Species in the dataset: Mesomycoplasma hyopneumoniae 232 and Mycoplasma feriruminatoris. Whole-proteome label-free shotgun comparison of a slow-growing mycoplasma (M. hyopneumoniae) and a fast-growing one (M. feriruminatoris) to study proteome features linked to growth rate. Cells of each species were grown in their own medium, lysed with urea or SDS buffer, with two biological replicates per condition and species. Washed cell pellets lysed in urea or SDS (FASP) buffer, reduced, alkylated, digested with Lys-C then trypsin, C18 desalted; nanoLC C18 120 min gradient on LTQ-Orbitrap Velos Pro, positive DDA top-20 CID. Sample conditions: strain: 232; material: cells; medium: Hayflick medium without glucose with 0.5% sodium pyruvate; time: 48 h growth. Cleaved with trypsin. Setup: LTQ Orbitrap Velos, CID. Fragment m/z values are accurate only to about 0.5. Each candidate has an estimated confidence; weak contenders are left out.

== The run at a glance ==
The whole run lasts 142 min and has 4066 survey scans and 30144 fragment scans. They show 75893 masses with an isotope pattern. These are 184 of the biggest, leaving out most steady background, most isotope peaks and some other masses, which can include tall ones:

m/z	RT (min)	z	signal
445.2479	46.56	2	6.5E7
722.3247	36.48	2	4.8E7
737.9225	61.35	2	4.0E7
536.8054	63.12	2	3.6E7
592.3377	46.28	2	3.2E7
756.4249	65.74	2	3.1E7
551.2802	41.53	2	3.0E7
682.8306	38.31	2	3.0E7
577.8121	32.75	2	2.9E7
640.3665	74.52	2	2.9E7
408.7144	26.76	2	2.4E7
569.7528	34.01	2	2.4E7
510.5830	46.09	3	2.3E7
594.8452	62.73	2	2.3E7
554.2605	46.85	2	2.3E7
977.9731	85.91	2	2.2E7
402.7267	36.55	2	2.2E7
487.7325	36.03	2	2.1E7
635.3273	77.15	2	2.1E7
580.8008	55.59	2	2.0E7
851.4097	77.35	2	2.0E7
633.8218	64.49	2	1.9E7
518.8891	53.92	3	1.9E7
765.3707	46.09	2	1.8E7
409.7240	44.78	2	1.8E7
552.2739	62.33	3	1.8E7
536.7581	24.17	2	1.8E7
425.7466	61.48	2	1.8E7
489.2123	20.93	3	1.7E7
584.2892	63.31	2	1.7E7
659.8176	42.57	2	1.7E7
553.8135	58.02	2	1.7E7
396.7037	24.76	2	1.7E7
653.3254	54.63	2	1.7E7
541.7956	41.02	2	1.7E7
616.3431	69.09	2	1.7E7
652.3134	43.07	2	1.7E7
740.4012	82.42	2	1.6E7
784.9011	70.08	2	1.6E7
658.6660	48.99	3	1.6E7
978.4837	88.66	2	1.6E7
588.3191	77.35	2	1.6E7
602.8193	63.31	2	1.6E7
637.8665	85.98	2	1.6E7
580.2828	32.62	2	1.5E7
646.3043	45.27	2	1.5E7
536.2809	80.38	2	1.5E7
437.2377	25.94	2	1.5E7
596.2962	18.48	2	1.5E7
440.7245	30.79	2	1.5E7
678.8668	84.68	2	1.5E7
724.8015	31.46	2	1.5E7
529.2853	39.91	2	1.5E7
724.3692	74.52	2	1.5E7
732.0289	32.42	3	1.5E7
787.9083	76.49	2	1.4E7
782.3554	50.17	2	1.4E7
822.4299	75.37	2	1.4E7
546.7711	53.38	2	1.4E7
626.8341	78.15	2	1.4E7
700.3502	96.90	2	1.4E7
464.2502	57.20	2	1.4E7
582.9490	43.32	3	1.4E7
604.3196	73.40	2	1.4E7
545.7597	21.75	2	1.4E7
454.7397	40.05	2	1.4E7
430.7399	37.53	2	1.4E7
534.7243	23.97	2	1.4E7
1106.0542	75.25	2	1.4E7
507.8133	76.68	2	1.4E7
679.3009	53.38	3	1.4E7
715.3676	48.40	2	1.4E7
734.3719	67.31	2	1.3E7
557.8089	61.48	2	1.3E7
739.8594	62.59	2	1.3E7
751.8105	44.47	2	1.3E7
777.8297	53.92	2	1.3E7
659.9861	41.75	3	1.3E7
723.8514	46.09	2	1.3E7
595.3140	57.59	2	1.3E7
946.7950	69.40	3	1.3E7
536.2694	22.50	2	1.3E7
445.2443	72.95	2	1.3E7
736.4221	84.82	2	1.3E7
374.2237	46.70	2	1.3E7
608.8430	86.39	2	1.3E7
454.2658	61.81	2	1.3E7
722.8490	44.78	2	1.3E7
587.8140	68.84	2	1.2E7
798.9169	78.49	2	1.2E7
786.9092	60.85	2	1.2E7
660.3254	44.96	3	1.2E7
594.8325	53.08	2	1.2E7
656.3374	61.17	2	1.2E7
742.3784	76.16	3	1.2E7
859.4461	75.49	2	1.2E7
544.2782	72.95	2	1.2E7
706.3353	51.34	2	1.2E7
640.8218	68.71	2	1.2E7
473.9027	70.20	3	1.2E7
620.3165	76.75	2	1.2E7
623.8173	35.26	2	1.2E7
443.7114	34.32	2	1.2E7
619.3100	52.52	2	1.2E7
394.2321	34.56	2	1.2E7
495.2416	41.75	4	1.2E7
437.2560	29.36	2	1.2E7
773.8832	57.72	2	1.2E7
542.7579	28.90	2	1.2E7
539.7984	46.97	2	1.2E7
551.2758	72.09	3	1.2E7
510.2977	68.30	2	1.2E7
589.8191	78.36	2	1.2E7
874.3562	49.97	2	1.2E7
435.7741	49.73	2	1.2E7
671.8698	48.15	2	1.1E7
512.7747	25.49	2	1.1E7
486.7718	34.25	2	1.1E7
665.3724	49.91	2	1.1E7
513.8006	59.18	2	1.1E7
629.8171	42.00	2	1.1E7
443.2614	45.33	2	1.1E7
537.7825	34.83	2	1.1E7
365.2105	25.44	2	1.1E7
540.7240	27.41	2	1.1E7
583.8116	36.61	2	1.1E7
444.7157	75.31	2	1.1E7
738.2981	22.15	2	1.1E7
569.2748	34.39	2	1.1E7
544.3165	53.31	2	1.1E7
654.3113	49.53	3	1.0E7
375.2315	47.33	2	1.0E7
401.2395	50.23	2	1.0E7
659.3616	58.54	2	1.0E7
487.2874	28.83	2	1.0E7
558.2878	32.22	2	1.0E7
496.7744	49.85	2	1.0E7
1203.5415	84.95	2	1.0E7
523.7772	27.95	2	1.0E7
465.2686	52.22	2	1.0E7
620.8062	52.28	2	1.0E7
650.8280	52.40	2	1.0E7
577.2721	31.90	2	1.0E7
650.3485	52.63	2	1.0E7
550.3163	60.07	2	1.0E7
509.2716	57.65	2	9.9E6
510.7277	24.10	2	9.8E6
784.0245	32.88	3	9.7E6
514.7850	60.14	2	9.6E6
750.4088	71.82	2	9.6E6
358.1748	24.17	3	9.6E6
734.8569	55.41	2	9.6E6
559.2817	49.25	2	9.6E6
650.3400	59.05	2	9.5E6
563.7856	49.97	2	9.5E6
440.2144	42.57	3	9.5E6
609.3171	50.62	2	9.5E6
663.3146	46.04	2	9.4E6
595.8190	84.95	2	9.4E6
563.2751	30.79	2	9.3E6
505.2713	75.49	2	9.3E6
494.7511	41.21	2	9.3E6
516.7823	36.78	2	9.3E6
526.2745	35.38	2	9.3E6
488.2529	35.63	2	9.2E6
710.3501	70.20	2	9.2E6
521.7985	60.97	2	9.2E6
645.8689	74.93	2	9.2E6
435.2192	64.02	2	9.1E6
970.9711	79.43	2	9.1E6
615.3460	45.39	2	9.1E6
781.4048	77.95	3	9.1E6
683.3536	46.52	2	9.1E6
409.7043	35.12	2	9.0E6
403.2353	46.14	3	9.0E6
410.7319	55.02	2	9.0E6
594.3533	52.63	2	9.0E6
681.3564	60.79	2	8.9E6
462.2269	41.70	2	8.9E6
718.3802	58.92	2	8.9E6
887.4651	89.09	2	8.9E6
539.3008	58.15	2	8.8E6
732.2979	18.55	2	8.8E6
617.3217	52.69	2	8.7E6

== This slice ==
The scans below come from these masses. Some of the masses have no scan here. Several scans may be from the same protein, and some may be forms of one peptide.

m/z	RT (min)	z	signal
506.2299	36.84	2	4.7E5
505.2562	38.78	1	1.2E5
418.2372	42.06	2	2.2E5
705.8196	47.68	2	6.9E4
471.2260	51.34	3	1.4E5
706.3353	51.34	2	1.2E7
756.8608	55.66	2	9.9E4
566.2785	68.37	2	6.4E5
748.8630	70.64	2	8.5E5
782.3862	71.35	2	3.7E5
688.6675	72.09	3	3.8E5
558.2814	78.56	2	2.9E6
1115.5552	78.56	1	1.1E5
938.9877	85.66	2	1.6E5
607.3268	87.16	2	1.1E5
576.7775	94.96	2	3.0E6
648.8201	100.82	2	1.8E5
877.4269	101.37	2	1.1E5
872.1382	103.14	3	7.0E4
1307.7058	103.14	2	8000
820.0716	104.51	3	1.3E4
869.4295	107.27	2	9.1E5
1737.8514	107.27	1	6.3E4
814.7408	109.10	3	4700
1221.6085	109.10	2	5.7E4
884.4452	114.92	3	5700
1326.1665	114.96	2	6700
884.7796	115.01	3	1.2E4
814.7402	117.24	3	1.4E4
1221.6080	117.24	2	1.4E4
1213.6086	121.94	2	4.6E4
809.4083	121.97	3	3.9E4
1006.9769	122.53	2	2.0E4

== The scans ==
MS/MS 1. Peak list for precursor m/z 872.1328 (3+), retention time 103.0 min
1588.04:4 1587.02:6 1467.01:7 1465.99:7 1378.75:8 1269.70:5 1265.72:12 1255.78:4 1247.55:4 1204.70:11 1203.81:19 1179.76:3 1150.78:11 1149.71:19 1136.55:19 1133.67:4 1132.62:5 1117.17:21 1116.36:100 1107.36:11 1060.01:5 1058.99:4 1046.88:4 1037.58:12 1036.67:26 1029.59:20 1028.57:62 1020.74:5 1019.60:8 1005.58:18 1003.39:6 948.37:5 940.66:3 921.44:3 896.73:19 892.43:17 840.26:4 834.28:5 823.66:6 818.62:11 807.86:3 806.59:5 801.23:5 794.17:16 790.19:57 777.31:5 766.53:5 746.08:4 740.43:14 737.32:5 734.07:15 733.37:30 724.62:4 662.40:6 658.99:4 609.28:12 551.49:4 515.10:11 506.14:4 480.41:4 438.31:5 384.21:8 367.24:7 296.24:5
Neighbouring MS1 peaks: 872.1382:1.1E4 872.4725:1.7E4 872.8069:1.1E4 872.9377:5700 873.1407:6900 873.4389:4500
Best candidate: GNVIPENVNVLPINIPIGTQFSHAA
Reliability: 0.90
Not ruled out: none in contention
Peak annotations: 818.62: y8; 1028.57: y10 +PI; 515.10: y10 2+; 1255.78: y12 +NI; 1465.99: y14 +PI; 733.37: y14 2+; 790.19: y15 2+ +L; 896.73: y17 2+ +NV; 1003.39: y19 2+ +NV; 1116.36: y21 2+ +PE; 384.21: b4; 823.66: b8; 1036.67: b10 +NV; 1149.71: b11 +L; 1587.02: b15; 794.17: b15 2+; 806.59: b8-NH3; 1019.60: b10-NH3; 1132.62: b11-NH3; 1020.74: b10-NH3 iso1; 1029.59: y10 iso1; 1037.58: b10 iso1; 1133.67: b11-NH3 iso1; 1150.78: b11 iso1; 1467.01: y14 iso1; 1588.04: b15 iso1

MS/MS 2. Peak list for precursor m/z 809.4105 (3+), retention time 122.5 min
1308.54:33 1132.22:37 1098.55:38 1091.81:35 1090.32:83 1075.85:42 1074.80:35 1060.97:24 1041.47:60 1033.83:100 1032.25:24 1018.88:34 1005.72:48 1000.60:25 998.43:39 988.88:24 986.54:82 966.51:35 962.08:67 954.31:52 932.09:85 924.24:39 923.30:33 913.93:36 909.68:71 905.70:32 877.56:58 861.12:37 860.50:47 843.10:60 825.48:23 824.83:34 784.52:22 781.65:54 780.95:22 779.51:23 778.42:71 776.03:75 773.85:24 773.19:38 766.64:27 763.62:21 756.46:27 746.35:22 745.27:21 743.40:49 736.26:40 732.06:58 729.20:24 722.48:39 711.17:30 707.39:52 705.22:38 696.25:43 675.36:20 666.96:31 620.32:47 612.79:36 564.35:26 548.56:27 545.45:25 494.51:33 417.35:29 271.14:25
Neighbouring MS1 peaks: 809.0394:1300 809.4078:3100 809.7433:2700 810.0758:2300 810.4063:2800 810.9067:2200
Best candidate: MLTFAPNFGEEALQVASGMALTK
Reliability: 0.90
Not ruled out: none in contention
Peak annotations: 620.32: y6; 707.39: y7 +S; 778.42: y8 +A; 877.56: y9 +V; 932.09: y18 2+; 1041.47: y20 2+ +FA; 1091.81: y21 2+ +T; 564.35: b5; 1308.54: b12; 711.17: b13 2+ +L; 824.83: b15 2+ +QV; 860.50: b16 2+ +A; 998.43: b19 2+ +SGM; 1033.83: b20 2+ +A; 1090.32: b21 2+ +L; 1032.25: y20-H2O 2+; 766.64: b14-H2O 2+; 988.88: b19-H2O 2+; 779.51: y8 iso1

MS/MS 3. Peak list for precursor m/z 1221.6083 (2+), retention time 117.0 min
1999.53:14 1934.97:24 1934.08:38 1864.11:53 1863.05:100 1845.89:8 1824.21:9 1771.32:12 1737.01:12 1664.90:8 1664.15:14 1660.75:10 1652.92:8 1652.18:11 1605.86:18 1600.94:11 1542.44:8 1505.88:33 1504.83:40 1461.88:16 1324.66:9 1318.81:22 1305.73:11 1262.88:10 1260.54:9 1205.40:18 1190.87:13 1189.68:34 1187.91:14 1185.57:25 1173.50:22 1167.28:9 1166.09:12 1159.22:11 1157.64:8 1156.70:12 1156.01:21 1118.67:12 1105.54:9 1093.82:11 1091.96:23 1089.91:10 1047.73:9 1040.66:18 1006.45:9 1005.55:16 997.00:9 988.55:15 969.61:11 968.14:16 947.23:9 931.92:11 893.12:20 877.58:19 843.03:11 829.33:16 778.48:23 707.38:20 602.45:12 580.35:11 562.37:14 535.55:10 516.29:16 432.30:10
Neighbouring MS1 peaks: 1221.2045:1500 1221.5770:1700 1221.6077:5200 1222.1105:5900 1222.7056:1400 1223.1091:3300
Against scan 2, this peptide measures about 15.99 Da heavier. Shared peaks include that scan's y7, y8 and y9. Moved by the same mass: scan 2's b5 to 580.35, b12 to 1324.66.
Best candidate: M[Oxidation]LTFAPNFGEEALQVASGMALTK
Reliability: 0.99
Not ruled out: none in contention
Peak annotations: 432.30: y4; 707.38: y7 +SGM; 778.48: y8 +A; 877.58: y9 +V; 1005.55: y10 +Q; 1118.67: y11 +L; 1189.68: y12 +A; 1318.81: y13 +E; 1504.83: y15 +GE; 1863.05: y18 +PNF; 1934.08: y19 +A; 580.35: b5; 1324.66: b12; 1664.90: b15 +LQV; 602.45: y6-H2O; 988.55: y10-NH3; 562.37: b5-H2O; 1006.45: y10 iso1; 1190.87: y12 iso1; 1505.88: y15 iso1; 1864.11: y18 iso1; 1934.97: y19 iso1

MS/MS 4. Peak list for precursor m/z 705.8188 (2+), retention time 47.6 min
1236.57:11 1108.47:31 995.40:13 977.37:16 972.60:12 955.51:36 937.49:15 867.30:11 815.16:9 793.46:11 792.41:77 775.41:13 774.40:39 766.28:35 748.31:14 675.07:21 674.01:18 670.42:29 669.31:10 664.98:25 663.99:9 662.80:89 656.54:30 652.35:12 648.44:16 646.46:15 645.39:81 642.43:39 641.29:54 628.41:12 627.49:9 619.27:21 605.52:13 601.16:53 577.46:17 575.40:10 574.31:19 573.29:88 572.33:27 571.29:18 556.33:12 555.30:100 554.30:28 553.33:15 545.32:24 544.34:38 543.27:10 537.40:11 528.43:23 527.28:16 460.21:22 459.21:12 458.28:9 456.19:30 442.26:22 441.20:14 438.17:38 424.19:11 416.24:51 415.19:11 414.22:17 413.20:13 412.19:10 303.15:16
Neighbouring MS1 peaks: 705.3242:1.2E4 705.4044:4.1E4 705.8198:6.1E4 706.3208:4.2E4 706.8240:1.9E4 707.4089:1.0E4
Best candidate: [Gln->pyro-Glu]-QQDTYM[Oxidation]TQLQR
Reliability: 0.99
Not ruled out: none in contention
Peak annotations: 303.15: y2 +QR; 416.24: y3 +L; 544.34: y4 +Q; 645.39: y5 +T; 792.41: y6 +M[Oxidation]; 955.51: y7 +Y; 456.19: b4; 619.27: b5 +Y; 766.28: b6 +M[Oxidation]; 867.30: b7 +T; 995.40: b8 +Q; 1108.47: b9 +L; 1236.57: b10 +Q; 527.28: y4-NH3; 937.49: y7-H2O; 438.17: b4-H2O; 748.31: b6-H2O; 977.37: b8-H2O; 646.46: y5 iso1; 793.46: y6 iso1

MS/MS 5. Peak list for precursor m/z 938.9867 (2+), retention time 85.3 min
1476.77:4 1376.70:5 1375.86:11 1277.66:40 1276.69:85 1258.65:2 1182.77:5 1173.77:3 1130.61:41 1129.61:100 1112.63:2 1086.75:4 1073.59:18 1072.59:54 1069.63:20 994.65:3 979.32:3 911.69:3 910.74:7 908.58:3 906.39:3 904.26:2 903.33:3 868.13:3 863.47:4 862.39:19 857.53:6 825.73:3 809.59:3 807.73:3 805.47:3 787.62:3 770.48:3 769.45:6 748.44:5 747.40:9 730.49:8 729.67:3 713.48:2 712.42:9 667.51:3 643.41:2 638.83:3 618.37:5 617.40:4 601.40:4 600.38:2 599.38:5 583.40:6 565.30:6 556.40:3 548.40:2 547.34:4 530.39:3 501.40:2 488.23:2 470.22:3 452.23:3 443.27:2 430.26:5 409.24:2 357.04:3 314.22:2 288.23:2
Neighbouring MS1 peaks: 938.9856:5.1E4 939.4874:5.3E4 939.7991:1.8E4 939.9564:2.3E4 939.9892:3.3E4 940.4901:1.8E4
Best candidate: LLSSTVFGPIDETNDIR
Reliability: 0.99
Not ruled out: none in contention
Peak annotations: 288.23: y2 +IR; 618.37: y5 +TND; 747.40: y6 +E; 862.39: y7 +D; 1072.59: y9 +PI; 1129.61: y10 +G; 565.30: y10 2+; 1276.69: y11 +F; 638.83: y11 2+; 1375.86: y12 +V; 1476.77: y13 +T; 314.22: b3 +LLS; 601.40: b6 +STV; 748.44: b7 +F; 805.47: b8 +G; 1258.65: y11-H2O; 583.40: b6-H2O; 730.49: b7-H2O; 787.62: b8-H2O; 863.47: y7 iso1; 1073.59: y9 iso1; 1277.66: y11 iso1; 1376.70: y12 iso1

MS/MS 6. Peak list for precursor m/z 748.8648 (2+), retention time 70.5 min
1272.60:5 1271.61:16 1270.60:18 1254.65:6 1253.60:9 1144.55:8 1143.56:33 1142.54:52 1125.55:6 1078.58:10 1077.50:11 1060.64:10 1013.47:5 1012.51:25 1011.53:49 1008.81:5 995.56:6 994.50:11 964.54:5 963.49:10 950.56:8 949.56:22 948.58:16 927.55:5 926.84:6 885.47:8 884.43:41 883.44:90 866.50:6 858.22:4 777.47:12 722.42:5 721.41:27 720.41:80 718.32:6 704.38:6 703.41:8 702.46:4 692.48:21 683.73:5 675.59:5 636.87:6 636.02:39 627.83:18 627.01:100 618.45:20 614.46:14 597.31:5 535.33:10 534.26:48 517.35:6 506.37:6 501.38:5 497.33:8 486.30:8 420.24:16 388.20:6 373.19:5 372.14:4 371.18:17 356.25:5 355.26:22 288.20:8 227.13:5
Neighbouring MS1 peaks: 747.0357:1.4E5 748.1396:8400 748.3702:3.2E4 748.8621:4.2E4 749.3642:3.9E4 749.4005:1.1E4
Best candidate: ILQMQYWNGSEK
Reliability: 0.99
Not ruled out: none in contention
Peak annotations: 420.24: y4; 534.26: y5 +N; 720.41: y6 +W; 883.44: y7 +Y; 1011.53: y8 +Q; 506.37: y8 2+; 1142.54: y9 +M; 1270.60: y10 +Q; 636.02: y10 2+; 692.48: y11 2+ +L; 227.13: b2 +IL; 355.26: b3 +Q; 486.30: b4 +M; 614.46: b5 +Q; 777.47: b6 +Y; 963.49: b7 +W; 1077.50: b8 +N; 517.35: y5-NH3; 702.46: y6-H2O; 703.41: y6-NH3; 866.50: y7-NH3; 994.50: y8-NH3; 497.33: y8-H2O 2+; 1125.55: y9-NH3; 1253.60: y10-NH3; 627.01: y10-H2O 2+; 597.31: b5-NH3; 1060.64: b8-NH3; 356.25: b3 iso1; 535.33: y5 iso1; 721.41: y6 iso1; 884.43: y7 iso1; 964.54: b7 iso1; 995.56: y8-NH3 iso1; 1012.51: y8 iso1; 1143.56: y9 iso1; 1254.65: y10-NH3 iso1; 1271.61: y10 iso1

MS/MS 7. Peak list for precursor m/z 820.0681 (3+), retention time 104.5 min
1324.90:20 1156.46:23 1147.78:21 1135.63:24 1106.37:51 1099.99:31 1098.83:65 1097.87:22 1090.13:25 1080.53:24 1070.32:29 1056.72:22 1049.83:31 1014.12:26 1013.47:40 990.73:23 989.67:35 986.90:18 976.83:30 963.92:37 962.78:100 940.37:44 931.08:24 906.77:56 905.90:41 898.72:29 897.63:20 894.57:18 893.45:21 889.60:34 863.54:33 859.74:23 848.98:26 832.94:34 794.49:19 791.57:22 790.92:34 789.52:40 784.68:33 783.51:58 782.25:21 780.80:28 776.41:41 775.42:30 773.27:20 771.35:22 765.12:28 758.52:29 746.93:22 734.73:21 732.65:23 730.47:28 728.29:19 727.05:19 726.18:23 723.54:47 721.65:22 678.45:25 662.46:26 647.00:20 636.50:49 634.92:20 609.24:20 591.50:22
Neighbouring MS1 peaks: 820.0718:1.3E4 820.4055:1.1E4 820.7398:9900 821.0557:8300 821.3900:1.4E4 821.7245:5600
Relative to scan 3, the neutral mass is about 15.98 Da heavier. Shared peaks include that scan's b12. Moved by the same mass: that scan's y7 to 723.54, y8 to 794.49, y9 to 893.45.
Best candidate: M[Oxidation]LTFAPNFGEEALQVASGM[Oxidation]ALTK
Reliability: 0.90
Not ruled out: none in contention
Peak annotations: 636.50: y6; 723.54: y7 +S; 794.49: y8 +A; 893.45: y9 +V; 732.65: y14 2+; 940.37: y18 2+; 1156.46: y22 2+; 791.57: b7; 1324.90: b12; 783.51: b14 2+ +LQ; 832.94: b15 2+ +V; 1014.12: b19 2+; 1049.83: b20 2+ +A; 1106.37: b21 2+ +L; 859.74: b16-H2O 2+

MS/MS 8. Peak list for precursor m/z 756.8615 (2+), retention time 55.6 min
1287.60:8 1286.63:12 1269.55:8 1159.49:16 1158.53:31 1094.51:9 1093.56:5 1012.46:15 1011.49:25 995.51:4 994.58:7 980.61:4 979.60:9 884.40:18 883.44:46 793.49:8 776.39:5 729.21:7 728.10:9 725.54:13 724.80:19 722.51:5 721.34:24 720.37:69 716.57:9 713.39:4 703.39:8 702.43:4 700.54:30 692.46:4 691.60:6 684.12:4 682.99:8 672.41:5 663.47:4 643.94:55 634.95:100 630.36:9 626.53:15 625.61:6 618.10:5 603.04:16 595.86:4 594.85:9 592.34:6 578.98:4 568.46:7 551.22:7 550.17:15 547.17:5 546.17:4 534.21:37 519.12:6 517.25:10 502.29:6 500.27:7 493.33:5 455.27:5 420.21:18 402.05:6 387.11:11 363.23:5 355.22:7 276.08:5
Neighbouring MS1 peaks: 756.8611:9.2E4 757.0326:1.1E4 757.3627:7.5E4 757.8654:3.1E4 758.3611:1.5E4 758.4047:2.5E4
Relative to scan 6, this peptide measures about 15.99 Da heavier. Shared peaks include scan 6's b3, y4, y5, y6, y7 and y8. Moved by the same mass: that scan's b4 to 502.29, b5 to 630.36, b6 to 793.49, b7 to 979.60, b8 to 1093.56.
Best candidate: ILQM[Oxidation]QYWNGSEK
Reliability: 0.99
Not ruled out: none in contention
Peak annotations: 276.08: y2 +EK; 363.23: y3 +S; 420.21: y4 +G; 534.21: y5 +N; 720.37: y6 +W; 883.44: y7 +Y; 1011.49: y8 +Q; 1158.53: y9 +M[Oxidation]; 1286.63: y10 +Q; 643.94: y10 2+; 700.54: y11 2+ +L; 355.22: b3 +ILQ; 502.29: b4 +M[Oxidation]; 630.36: b5 +Q; 793.49: b6 +Y; 979.60: b7 +W; 1093.56: b8 +N; 517.25: y5-NH3; 702.43: y6-H2O; 703.39: y6-NH3; 1269.55: y10-NH3; 634.95: y10-H2O 2+; 776.39: b6-NH3; 721.34: y6 iso1; 884.40: y7 iso1; 980.61: b7 iso1; 1012.46: y8 iso1; 1159.49: y9 iso1; 1287.60: y10 iso1

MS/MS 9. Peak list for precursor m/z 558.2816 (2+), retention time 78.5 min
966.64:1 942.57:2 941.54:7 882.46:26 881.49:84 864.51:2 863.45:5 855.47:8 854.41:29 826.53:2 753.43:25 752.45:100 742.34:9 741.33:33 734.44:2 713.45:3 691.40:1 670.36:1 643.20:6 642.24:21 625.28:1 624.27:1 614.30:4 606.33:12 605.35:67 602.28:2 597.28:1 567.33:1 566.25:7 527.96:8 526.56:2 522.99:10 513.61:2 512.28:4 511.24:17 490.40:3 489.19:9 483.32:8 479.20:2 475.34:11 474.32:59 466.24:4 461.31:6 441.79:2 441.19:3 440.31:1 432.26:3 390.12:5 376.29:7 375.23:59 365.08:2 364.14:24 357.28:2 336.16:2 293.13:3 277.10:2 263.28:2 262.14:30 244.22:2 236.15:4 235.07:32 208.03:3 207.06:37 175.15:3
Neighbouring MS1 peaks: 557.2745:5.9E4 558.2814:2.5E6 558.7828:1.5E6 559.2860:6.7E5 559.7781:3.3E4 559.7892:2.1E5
Best candidate: AYEFMVLSR
Reliability: 0.99
Not ruled out: none in contention
Peak annotations: 175.15: y1 +R; 262.14: y2 +S; 375.23: y3 +L; 474.32: y4 +V; 605.35: y5 +M; 752.45: y6 +F; 881.49: y7 +E; 441.19: y7 2+; 522.99: y8 2+ +Y; 235.07: b2 +AY; 364.14: b3 +E; 511.24: b4 +F; 642.24: b5 +M; 741.33: b6 +V; 854.41: b7 +L; 941.54: b8 +S; 863.45: y7-H2O; 432.26: y7-H2O 2+; 624.27: b5-H2O; 207.06: a2; 483.32: a4; 614.30: a5; 365.08: b3 iso1; 376.29: y3 iso1; 475.34: y4 iso1; 512.28: b4 iso1; 606.33: y5 iso1; 643.20: b5 iso1; 742.34: b6 iso1; 753.43: y6 iso1; 855.47: b7 iso1; 882.46: y7 iso1; 942.57: b8 iso1

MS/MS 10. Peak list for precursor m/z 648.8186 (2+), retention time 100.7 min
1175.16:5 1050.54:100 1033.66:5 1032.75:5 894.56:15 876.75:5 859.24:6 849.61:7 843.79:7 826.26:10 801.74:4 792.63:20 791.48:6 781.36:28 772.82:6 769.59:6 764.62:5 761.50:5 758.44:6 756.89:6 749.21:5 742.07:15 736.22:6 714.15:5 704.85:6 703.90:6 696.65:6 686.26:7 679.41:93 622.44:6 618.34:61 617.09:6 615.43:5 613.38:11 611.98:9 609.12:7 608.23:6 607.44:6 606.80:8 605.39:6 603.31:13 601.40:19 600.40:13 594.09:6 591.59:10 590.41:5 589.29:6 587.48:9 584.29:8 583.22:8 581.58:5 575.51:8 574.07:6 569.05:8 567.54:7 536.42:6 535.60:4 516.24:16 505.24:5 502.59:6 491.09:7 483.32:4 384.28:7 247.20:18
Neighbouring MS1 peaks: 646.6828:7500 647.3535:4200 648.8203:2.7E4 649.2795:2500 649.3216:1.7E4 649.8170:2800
Best candidate: SNATMLYLGVPM
Reliability: 0.90
Not ruled out: none in contention
Peak annotations: 247.20: y2 +PM; 516.24: y5 +LGV; 679.41: y6 +Y; 792.63: y7 +L; 505.24: b5; 618.34: b6 +L; 781.36: b7 +Y; 894.56: b8 +L; 1050.54: b10 +GV; 600.40: b6-H2O; 601.40: b6-NH3

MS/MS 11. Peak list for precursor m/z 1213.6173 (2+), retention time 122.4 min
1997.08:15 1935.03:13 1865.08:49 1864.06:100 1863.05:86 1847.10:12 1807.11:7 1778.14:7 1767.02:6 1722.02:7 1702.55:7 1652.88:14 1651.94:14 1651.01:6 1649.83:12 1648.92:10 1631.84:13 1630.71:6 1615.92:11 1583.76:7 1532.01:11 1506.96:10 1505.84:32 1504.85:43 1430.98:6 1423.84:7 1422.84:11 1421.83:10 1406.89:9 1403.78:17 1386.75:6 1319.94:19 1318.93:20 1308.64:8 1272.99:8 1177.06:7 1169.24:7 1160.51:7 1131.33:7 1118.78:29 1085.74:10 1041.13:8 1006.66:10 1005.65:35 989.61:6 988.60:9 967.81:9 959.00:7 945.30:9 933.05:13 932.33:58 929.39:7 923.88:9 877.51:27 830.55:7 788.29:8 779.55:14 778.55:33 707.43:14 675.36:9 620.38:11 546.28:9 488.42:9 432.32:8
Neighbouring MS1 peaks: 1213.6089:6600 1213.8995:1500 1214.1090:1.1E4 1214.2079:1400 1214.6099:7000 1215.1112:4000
Same neutral mass as scan 2, at another charge and at about the same time. Recurring here: that scan's b12, y6, y7, y8, y9, y18 2+ and y20 2+.
Best candidate: MLTFAPNFGEEALQVASGMALTK
Reliability: 0.90
Not ruled out: none in contention
Peak annotations: 432.32: y4; 620.38: y6 +GM; 707.43: y7 +S; 778.55: y8 +A; 877.51: y9 +V; 1005.65: y10 +Q; 1118.78: y11 +L; 1318.93: y13 +EA; 1504.85: y15 +GE; 1651.94: y16 +F; 1863.05: y18 +PN; 932.33: y18 2+; 967.81: y19 2+ +A; 1041.13: y20 2+ +F; 1308.64: b12; 1421.83: b13 +L; 1648.92: b15 +QV; 1807.11: b17 +AS; 988.60: y10-NH3; 546.28: b5-H2O; 1403.78: b13-H2O; 1631.84: b15-NH3; 779.55: y8 iso1; 989.61: y10-NH3 iso1; 1006.66: y10 iso1; 1319.94: y13 iso1; 1422.84: b13 iso1; 1505.84: y15 iso1; 1649.83: b15 iso1; 1652.88: y16 iso1

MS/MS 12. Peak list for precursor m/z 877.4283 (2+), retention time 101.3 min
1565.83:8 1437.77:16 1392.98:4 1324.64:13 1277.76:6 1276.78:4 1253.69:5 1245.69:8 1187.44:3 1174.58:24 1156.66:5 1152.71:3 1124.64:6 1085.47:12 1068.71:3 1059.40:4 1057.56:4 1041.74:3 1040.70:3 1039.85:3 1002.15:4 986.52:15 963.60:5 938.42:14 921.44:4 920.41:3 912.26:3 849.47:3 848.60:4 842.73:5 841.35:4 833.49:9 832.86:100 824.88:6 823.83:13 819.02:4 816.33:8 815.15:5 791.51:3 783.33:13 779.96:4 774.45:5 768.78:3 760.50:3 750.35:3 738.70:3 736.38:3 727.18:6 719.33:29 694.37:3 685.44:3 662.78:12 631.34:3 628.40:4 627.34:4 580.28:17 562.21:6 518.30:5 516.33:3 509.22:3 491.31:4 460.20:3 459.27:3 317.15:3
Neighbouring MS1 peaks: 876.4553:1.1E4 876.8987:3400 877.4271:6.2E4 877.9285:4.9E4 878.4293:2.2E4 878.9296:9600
Against scan 3, this peptide measures about 688.36 Da lighter. Recurring here: that scan's b5 and b12. Moved by the same mass: that scan's y10 to 317.15 (y3 here), y15 to 816.33 (y8 here), y18 to 1174.58 (y11 here), y19 to 1245.69 (y12 here).
Best candidate: M[Oxidation]LTFAPNFGEEALQVA
Reliability: 0.99
Not ruled out: none in contention
Peak annotations: 317.15: y3 +QVA; 816.33: y8; 963.60: y9 +F; 1174.58: y11 +PN; 1245.69: y12 +A; 509.22: b4; 580.28: b5 +A; 791.51: b7 +PN; 938.42: b8 +F; 1124.64: b10 +GE; 1253.69: b11 +E; 1324.64: b12 +A; 1437.77: b13 +L; 1565.83: b14 +Q; 1156.66: y11-H2O; 491.31: b4-H2O; 562.21: b5-H2O; 774.45: b7-NH3; 920.41: b8-H2O; 921.44: b8-NH3

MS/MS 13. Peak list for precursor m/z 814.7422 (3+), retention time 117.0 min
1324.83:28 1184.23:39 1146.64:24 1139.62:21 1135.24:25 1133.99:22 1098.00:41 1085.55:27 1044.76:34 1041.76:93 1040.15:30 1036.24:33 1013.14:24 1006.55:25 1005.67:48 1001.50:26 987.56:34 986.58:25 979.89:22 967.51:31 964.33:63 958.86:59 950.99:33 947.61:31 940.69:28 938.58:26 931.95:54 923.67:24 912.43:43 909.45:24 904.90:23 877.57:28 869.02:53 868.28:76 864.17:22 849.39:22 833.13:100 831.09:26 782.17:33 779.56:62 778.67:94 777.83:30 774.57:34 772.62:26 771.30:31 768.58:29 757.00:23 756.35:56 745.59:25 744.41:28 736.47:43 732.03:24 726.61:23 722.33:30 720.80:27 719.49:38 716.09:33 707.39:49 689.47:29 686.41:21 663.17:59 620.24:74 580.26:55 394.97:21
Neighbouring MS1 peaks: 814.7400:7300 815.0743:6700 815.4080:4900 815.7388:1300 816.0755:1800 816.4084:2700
Same neutral mass as scan 3, in a different charge state and at about the same time. The peaks in common include that scan's b5, y7, y8, y9 and y10.
Best candidate: M[Oxidation]LTFAPNFGEEALQVASGMALTK
Reliability: 0.90
Not ruled out: none in contention
Peak annotations: 620.24: y6; 707.39: y7 +S; 778.67: y8 +A; 877.57: y9 +V; 1005.67: y10 +Q; 931.95: y18 2+; 967.51: y19 2+ +A; 580.26: b5; 938.58: b8 +PNF; 663.17: b12 2+; 719.49: b13 2+ +L; 833.13: b15 2+ +QV; 868.28: b16 2+ +A; 912.43: b17 2+ +S; 940.69: b18 2+ +G; 1041.76: b20 2+ +MA; 1098.00: b21 2+ +L; 689.47: y7-H2O; 774.57: b14-H2O 2+; 1006.55: y10 iso1

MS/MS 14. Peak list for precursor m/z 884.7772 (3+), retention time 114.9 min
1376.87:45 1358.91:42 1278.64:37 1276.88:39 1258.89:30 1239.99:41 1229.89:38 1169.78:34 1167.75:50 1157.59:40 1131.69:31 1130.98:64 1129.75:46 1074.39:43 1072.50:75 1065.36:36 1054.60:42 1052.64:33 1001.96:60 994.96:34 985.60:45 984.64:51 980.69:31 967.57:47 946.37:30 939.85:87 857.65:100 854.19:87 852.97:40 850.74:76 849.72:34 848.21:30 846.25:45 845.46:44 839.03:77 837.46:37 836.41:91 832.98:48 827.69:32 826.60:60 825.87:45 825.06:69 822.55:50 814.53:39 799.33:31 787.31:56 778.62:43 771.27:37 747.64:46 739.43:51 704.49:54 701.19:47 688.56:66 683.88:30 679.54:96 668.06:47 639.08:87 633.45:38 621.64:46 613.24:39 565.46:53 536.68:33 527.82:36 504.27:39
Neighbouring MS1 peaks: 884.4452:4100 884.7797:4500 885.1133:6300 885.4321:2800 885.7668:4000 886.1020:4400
Best candidate: FLDIDGNLLSSTVFGPIDETNDIR as its M+1 isotope
Reliability: 0.50
Not ruled out: FLDIDGN[Deamidated]LLSSTVFGPIDETNDIR [0.10]
Peak annotations (top candidate): 1072.50: y9; 839.03: b16 2+; 688.56: y12 2+ or b13 2+

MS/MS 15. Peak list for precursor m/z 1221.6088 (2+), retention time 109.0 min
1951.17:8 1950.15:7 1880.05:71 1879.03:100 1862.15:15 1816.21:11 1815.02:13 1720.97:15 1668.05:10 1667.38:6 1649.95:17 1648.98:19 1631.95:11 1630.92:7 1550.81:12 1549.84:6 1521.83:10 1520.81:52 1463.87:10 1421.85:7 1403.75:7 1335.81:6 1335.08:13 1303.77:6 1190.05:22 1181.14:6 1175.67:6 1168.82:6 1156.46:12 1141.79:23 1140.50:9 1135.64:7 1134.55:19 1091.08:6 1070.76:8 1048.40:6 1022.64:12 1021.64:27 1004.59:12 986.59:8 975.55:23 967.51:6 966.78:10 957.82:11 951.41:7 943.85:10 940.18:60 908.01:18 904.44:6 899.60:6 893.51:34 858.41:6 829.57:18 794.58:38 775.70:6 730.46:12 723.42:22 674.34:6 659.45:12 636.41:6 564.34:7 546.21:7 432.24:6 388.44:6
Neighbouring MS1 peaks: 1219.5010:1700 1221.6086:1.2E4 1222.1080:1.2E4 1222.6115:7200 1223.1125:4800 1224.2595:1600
Compared with scan 7, the neutral mass is about 15.98 Da lighter. The peaks in common include scan 7's y6, y7, y8, y9, y18 2+ and y22 2+.
Best candidate: MLTFAPNFGEEALQVASGM[Oxidation]ALTK
Reliability: 0.99
Not ruled out: none in contention
Peak annotations: 432.24: y4; 636.41: y6 +GM[Oxidation]; 723.42: y7 +S; 794.58: y8 +A; 893.51: y9 +V; 1021.64: y10 +Q; 1134.55: y11 +L; 1335.08: y13 +EA; 1463.87: y14 +E; 1520.81: y15 +G; 1668.05: y16 +F; 1879.03: y18 +PN; 940.18: y18 2+; 1950.15: y19 +A; 975.55: y19 2+; 1156.46: y22 2+ +LTF; 564.34: b5; 1421.85: b13; 1549.84: b14 +Q; 1648.98: b15 +V; 1004.59: y10-NH3; 966.78: y19-H2O 2+; 546.21: b5-H2O; 904.44: b8-H2O; 1403.75: b13-H2O; 1630.92: b15-H2O; 1631.95: b15-NH3; 951.41: a9; 1022.64: y10 iso1; 1135.64: y11 iso1; 1521.83: y15 iso1; 1649.95: b15 iso1; 1880.05: y18 iso1; 1951.17: y19 iso1

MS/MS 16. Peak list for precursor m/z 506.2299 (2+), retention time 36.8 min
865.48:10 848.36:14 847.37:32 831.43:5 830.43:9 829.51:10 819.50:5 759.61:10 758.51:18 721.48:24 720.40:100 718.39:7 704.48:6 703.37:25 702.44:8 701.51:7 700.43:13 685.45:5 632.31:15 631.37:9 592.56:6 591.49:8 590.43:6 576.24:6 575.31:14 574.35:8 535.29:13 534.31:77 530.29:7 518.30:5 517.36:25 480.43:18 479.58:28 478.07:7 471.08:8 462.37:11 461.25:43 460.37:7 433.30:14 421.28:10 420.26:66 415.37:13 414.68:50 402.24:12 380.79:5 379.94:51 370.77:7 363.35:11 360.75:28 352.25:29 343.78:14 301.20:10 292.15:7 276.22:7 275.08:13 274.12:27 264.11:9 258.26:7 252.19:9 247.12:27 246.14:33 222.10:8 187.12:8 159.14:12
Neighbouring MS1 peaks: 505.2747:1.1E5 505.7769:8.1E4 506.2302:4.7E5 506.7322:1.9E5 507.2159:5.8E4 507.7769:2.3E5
Compared with scan 6, this peptide measures about 485.27 Da lighter. The peaks in common include scan 6's y4, y5 and y6. Shifted by that mass: scan 6's b6 to 292.15 (b2 here), b7 to 478.07 (b3 here).
Best candidate: QYWNGSEK
Reliability: 0.99
Not ruled out: none in contention
Peak annotations: 363.35: y3 +SEK; 420.26: y4 +G; 534.31: y5 +N; 720.40: y6 +W; 360.75: y6 2+; 292.15: b2 +QY; 478.07: b3 +W; 865.48: b7; 258.26: y2-H2O; 402.24: y4-H2O; 703.37: y6-NH3; 274.12: b2-H2O; 460.37: b3-H2O; 461.25: b3-NH3; 574.35: b4-H2O; 575.31: b4-NH3; 631.37: b5-H2O; 632.31: b5-NH3; 718.39: b6-H2O; 847.37: b7-H2O; 264.11: a2; 159.14: imm. W; 421.28: y4 iso1; 462.37: b3-NH3 iso1; 535.29: y5 iso1; 576.24: b4-NH3 iso1; 704.48: y6-NH3 iso1; 721.48: y6 iso1

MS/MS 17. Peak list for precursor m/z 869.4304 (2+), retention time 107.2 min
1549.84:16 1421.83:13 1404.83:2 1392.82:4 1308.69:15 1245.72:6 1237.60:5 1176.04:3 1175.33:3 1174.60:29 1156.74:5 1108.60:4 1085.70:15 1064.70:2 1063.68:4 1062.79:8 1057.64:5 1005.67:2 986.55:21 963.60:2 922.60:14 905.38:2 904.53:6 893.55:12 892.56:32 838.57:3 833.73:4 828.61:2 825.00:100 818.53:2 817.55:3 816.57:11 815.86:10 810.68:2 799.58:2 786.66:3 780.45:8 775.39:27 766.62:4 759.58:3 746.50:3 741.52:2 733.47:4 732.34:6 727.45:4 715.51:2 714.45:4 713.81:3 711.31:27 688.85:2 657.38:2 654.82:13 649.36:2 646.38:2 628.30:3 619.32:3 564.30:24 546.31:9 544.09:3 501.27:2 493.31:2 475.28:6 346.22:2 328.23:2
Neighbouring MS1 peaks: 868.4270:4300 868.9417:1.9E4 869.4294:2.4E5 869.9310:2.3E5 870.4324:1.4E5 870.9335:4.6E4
Relative to scan 12, this peptide measures about 16.00 Da lighter. Recurring here: scan 12's y8, y9, y11 and y12. Moved by the same mass: scan 12's b4 to 493.31, b5 to 564.30, b7 to 775.39, b8 to 922.60, b10 to 1108.60.
Best candidate: MLTFAPNFGEEALQVA
Reliability: 0.99
Not ruled out: none in contention
Peak annotations: 501.27: y5; 759.58: y7 +EE; 816.57: y8 +G; 963.60: y9 +F; 1174.60: y11 +PN; 1245.72: y12 +A; 1392.82: y13 +F; 346.22: b3 +MLT; 493.31: b4 +F; 564.30: b5 +A; 775.39: b7 +PN; 922.60: b8 +F; 1108.60: b10 +GE; 1237.60: b11 +E; 1308.69: b12 +A; 1421.83: b13 +L; 1549.84: b14 +Q; 741.52: y7-H2O; 799.58: y8-NH3; 1156.74: y11-H2O; 328.23: b3-H2O; 475.28: b4-H2O; 546.31: b5-H2O; 904.53: b8-H2O; 1404.83: b13-NH3; 817.55: y8 iso1

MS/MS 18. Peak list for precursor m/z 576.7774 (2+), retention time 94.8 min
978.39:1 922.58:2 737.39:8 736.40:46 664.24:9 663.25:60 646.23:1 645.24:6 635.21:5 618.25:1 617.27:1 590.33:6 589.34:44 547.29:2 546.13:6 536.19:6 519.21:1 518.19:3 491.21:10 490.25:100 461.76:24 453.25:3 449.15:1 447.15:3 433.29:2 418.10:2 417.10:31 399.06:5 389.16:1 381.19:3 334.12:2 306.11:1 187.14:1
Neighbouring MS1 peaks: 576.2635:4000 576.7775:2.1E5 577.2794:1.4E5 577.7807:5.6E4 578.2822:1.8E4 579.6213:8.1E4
Best candidate: DDWFVPAFR
Reliability: 0.99
Not ruled out: none in contention
Peak annotations: 490.25: y4; 589.34: y5 +V; 736.40: y6 +F; 922.58: y7 +W; 461.76: y7 2+; 417.10: b3 +DDW; 663.25: b5 +FV; 978.39: b8 +PAF; 399.06: b3-H2O; 546.13: b4-H2O; 645.24: b5-H2O; 389.16: a3; 536.19: a4; 635.21: a5; 418.10: b3 iso1; 491.21: y4 iso1; 547.29: b4-H2O iso1; 590.33: y5 iso1; 664.24: b5 iso1; 737.39: y6 iso1

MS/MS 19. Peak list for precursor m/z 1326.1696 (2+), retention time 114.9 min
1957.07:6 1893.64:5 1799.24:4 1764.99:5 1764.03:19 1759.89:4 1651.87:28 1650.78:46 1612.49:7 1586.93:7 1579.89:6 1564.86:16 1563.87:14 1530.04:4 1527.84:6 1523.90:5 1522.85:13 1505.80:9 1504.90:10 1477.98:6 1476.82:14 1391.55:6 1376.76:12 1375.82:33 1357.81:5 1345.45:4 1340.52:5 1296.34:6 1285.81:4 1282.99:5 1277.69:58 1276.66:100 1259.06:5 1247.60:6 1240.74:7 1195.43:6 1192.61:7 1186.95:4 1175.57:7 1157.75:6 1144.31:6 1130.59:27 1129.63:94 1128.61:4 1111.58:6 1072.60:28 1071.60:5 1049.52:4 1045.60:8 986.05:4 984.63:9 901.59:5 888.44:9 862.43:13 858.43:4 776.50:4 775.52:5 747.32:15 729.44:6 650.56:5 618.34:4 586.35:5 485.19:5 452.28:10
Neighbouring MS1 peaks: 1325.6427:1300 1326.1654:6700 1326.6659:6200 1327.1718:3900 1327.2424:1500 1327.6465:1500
Relative to scan 5, the neutral mass is about 774.37 Da heavier. Shared peaks include that scan's y5, y6, y7, y9, y10 and y13. Moved by the same mass: scan 5's b7 to 1522.85 (b14 here), b8 to 1579.89 (b15 here).
Best candidate: FLDIDGNLLSSTVFGPIDETNDIR
Reliability: 0.99
Not ruled out: none in contention
Peak annotations: 618.34: y5; 747.32: y6 +E; 862.43: y7 +D; 1072.60: y9 +PI; 1129.63: y10 +G; 1476.82: y13 +TVF; 1563.87: y14 +S; 1650.78: y15 +S; 1764.03: y16 +L; 775.52: b7; 888.44: b8 +L; 1175.57: b11 +LSS; 1522.85: b14 +TVF; 1579.89: b15 +G; 729.44: y6-H2O; 1111.58: y10-H2O; 586.35: b5-H2O; 984.63: b9-NH3; 1071.60: b10-NH3; 1157.75: b11-H2O; 1504.90: b14-H2O; 1276.66: y11 or b12; 1375.82: y12 or b13; 1130.59: y10 iso1; 1477.98: y13 iso1; 1523.90: b14 iso1; 1564.86: y14 iso1; 1651.87: y15 iso1; 1764.99: y16 iso1

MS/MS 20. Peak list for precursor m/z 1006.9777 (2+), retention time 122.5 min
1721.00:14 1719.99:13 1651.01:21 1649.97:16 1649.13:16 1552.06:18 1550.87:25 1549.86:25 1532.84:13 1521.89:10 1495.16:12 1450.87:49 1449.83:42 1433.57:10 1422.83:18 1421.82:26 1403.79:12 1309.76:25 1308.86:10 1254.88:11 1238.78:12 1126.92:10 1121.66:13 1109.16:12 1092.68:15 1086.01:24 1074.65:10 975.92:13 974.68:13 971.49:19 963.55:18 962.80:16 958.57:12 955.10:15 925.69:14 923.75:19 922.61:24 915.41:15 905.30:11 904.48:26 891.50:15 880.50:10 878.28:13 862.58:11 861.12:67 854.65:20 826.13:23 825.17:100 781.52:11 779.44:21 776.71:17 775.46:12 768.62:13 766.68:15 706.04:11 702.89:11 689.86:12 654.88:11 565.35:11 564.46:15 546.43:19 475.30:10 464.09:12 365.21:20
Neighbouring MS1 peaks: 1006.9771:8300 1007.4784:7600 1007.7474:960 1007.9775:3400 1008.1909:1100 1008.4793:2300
Compared with scan 17, this peptide measures about 275.09 Da heavier. Shared peaks include scan 17's b5, b7, b8, b12, b13 and b14. Moved by the same mass: scan 17's y9 to 1238.78 (y12 here), y11 to 1449.83 (y14 here).
Best candidate: MLTFAPNFGEEALQVASGM
Reliability: 0.99
Not ruled out: none in contention
Peak annotations: 365.21: y4; 1238.78: y12; 1449.83: y14 +PN; 564.46: b5; 775.46: b7 +PN; 922.61: b8 +F; 1308.86: b12; 1421.82: b13 +L; 1549.86: b14 +Q; 1719.99: b16 +VA; 1074.65: y11-NH3; 475.30: b4-H2O; 546.43: b5-H2O; 904.48: b8-H2O; 1403.79: b13-H2O; 1532.84: b14-NH3; 1521.89: a14; 905.30: b8-H2O iso1; 1422.83: b13 iso1; 1550.87: b14 iso1; 1721.00: b16 iso1

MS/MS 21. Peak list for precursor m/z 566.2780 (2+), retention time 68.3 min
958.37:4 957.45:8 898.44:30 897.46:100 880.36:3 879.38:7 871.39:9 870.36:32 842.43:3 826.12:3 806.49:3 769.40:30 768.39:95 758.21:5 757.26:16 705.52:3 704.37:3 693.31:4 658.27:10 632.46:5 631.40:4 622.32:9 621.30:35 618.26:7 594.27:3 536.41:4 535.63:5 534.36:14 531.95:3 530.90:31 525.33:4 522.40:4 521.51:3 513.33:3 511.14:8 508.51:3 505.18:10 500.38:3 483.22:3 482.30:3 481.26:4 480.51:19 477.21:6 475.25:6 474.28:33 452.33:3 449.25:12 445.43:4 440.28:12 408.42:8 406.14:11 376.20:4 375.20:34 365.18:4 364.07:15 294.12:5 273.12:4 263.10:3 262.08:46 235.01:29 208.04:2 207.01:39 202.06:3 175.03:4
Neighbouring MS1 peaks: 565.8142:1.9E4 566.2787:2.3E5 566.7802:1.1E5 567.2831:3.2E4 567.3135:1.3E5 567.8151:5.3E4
Against scan 9, the neutral mass is about 15.99 Da heavier. Shared peaks include scan 9's b2, b3, b4, y1, y2, y3 and y4. Moved by the same mass: scan 9's b5 to 658.27, b6 to 757.26, b7 to 870.36, b8 to 957.45, y5 to 621.30.
Best candidate: AYEFM[Oxidation]VLSR
Reliability: 0.99
Not ruled out: none in contention
Peak annotations: 175.03: y1 +R; 262.08: y2 +S; 375.20: y3 +L; 474.28: y4 +V; 621.30: y5 +M[Oxidation]; 768.39: y6 +F; 897.46: y7 +E; 449.25: y7 2+; 530.90: y8 2+ +Y; 235.01: b2 +AY; 364.07: b3 +E; 511.14: b4 +F; 658.27: b5 +M[Oxidation]; 757.26: b6 +V; 870.36: b7 +L; 957.45: b8 +S; 879.38: y7-H2O; 440.28: y7-H2O 2+; 207.01: a2; 483.22: a4; 365.18: b3 iso1; 376.20: y3 iso1; 475.25: y4 iso1; 622.32: y5 iso1; 758.21: b6 iso1; 769.40: y6 iso1; 871.39: b7 iso1; 898.44: y7 iso1; 958.37: b8 iso1

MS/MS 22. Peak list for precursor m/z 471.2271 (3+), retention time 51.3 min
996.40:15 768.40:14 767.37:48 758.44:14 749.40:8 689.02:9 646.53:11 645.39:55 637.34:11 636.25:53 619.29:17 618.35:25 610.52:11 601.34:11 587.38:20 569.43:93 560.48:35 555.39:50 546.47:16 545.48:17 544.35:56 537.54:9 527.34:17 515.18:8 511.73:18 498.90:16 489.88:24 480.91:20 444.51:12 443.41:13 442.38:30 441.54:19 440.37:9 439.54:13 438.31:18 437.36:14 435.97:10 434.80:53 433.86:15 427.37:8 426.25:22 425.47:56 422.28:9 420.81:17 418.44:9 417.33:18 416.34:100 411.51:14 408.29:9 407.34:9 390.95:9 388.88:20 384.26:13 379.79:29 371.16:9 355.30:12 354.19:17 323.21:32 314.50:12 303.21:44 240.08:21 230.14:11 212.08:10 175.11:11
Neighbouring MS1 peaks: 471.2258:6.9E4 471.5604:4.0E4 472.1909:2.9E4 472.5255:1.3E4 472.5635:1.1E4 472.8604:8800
Compared with scan 4, the neutral mass is about 1.04 Da heavier. The peaks in common include scan 4's y2, y3, y4 and y5.
Best candidate: QQDTYMTQLQR
Reliability: 0.99
Not ruled out: none in contention
Peak annotations: 175.11: y1 +R; 303.21: y2 +Q; 416.34: y3 +L; 544.35: y4 +Q; 645.39: y5 +T; 323.21: y5 2+; 388.88: y6 2+ +M; 636.25: b5; 767.37: b6 +M; 384.26: b6 2+; 434.80: b7 2+ +T; 996.40: b8 +Q; 498.90: b8 2+; 555.39: b9 2+ +L; 527.34: y4-NH3; 240.08: b2-NH3; 354.19: b3-H2O; 489.88: b8-H2O 2+; 417.33: y3 iso1; 545.48: y4 iso1; 637.34: b5 iso1; 646.53: y5 iso1; 768.40: b6 iso1

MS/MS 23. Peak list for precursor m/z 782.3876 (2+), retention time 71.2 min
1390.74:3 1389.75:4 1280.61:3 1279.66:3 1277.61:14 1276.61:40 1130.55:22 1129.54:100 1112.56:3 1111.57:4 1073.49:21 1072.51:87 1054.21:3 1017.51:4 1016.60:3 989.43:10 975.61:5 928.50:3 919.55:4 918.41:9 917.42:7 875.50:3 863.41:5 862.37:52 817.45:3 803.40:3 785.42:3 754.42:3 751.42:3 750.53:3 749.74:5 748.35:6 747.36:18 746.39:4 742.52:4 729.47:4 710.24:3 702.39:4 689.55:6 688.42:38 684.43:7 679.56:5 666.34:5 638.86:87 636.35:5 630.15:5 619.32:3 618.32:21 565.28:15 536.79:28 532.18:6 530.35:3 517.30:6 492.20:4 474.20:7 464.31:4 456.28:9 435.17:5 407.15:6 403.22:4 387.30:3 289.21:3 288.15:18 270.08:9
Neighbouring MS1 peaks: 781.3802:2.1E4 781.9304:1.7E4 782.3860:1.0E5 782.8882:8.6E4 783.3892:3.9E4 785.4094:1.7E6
Against scan 5, this peptide measures about 313.20 Da lighter. Recurring here: scan 5's y5, y6, y7, y9, y10, y10 2+, y11 and y11 2+. Moved by the same mass: scan 5's b7 to 435.17 (b4 here), b8 to 492.20 (b5 here).
Best candidate: STVFGPIDETNDIR
Reliability: 0.99
Not ruled out: none in contention
Peak annotations: 403.22: y3 +DIR; 517.30: y4 +N; 618.32: y5 +T; 747.36: y6 +E; 862.37: y7 +D; 975.61: y8 +I; 1072.51: y9 +P; 536.79: y9 2+; 1129.54: y10 +G; 565.28: y10 2+; 1276.61: y11 +F; 638.86: y11 2+; 688.42: y12 2+ +V; 435.17: b4; 492.20: b5 +G; 702.39: b7 +PI; 817.45: b8 +D; 1389.75: b13; 1111.57: y10-H2O; 270.08: b3-H2O; 474.20: b5-H2O; 684.43: b7-H2O; 928.50: b9-H2O; 407.15: a4; 464.31: a5; 918.41: a9; 288.15: y2 or b3; 619.32: y5 iso1; 748.35: y6 iso1; 863.41: y7 iso1; 1073.49: y9 iso1; 1130.55: y10 iso1; 1277.61: y11 iso1; 1390.74: b13 iso1

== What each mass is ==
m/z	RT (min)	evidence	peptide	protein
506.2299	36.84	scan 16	QYWNGSEK	pdhA
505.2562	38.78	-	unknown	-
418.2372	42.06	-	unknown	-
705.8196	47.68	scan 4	[Gln->pyro-Glu]-QQDTYM[Oxidation]TQLQR	pdhA
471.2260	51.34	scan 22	QQDTYMTQLQR	pdhA
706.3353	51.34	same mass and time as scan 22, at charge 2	QQDTYMTQLQR	pdhA
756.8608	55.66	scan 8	ILQM[Oxidation]QYWNGSEK	pdhA
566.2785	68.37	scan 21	AYEFM[Oxidation]VLSR	pdhA
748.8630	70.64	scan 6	ILQMQYWNGSEK	pdhA
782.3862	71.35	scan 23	STVFGPIDETNDIR	pdhA
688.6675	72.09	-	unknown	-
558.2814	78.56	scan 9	AYEFMVLSR	pdhA
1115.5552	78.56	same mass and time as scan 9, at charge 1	AYEFMVLSR	pdhA
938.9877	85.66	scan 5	LLSSTVFGPIDETNDIR	pdhA
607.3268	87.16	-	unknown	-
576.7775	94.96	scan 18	DDWFVPAFR	pdhA
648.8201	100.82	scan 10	SNATMLYLGVPM	pdhA
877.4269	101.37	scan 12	M[Oxidation]LTFAPNFGEEALQVA	pdhA
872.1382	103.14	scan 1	GNVIPENVNVLPINIPIGTQFSHAA	pdhA
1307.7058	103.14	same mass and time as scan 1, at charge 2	GNVIPENVNVLPINIPIGTQFSHAA	pdhA
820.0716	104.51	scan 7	M[Oxidation]LTFAPNFGEEALQVASGM[Oxidation]ALTK	pdhA
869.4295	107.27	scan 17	MLTFAPNFGEEALQVA	pdhA
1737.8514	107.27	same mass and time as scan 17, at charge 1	MLTFAPNFGEEALQVA	pdhA
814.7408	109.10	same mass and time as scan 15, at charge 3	MLTFAPNFGEEALQVASGM[Oxidation]ALTK	pdhA
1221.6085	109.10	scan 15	MLTFAPNFGEEALQVASGM[Oxidation]ALTK	pdhA
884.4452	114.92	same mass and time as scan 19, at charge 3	FLDIDGNLLSSTVFGPIDETNDIR	pdhA
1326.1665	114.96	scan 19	FLDIDGNLLSSTVFGPIDETNDIR	pdhA
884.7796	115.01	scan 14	FLDIDGNLLSSTVFGPIDETNDIR as its M+1 isotope (only a guess)	pdhA, if the peptide is right
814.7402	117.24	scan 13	M[Oxidation]LTFAPNFGEEALQVASGMALTK	pdhA
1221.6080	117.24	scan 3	M[Oxidation]LTFAPNFGEEALQVASGMALTK	pdhA
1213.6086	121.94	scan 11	MLTFAPNFGEEALQVASGMALTK	pdhA
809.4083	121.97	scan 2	MLTFAPNFGEEALQVASGMALTK	pdhA
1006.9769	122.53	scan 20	MLTFAPNFGEEALQVASGM	pdhA

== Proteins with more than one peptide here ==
- Scans 1, 2, 3, 4, 5, 6, 7, 8, 9, 10, 11, 12, 13, 15, 16, 17, 18, 19, 20, 21, 22 and 23: 13 peptides of Pyruvate dehydrogenase E1 component subunit alpha (pdhA, Q601D7, Mesomycoplasma hyopneumoniae). These scans cover residues 22-45, 54-73 and 77-157 of its 374 residues. Scan 14 may belong here too.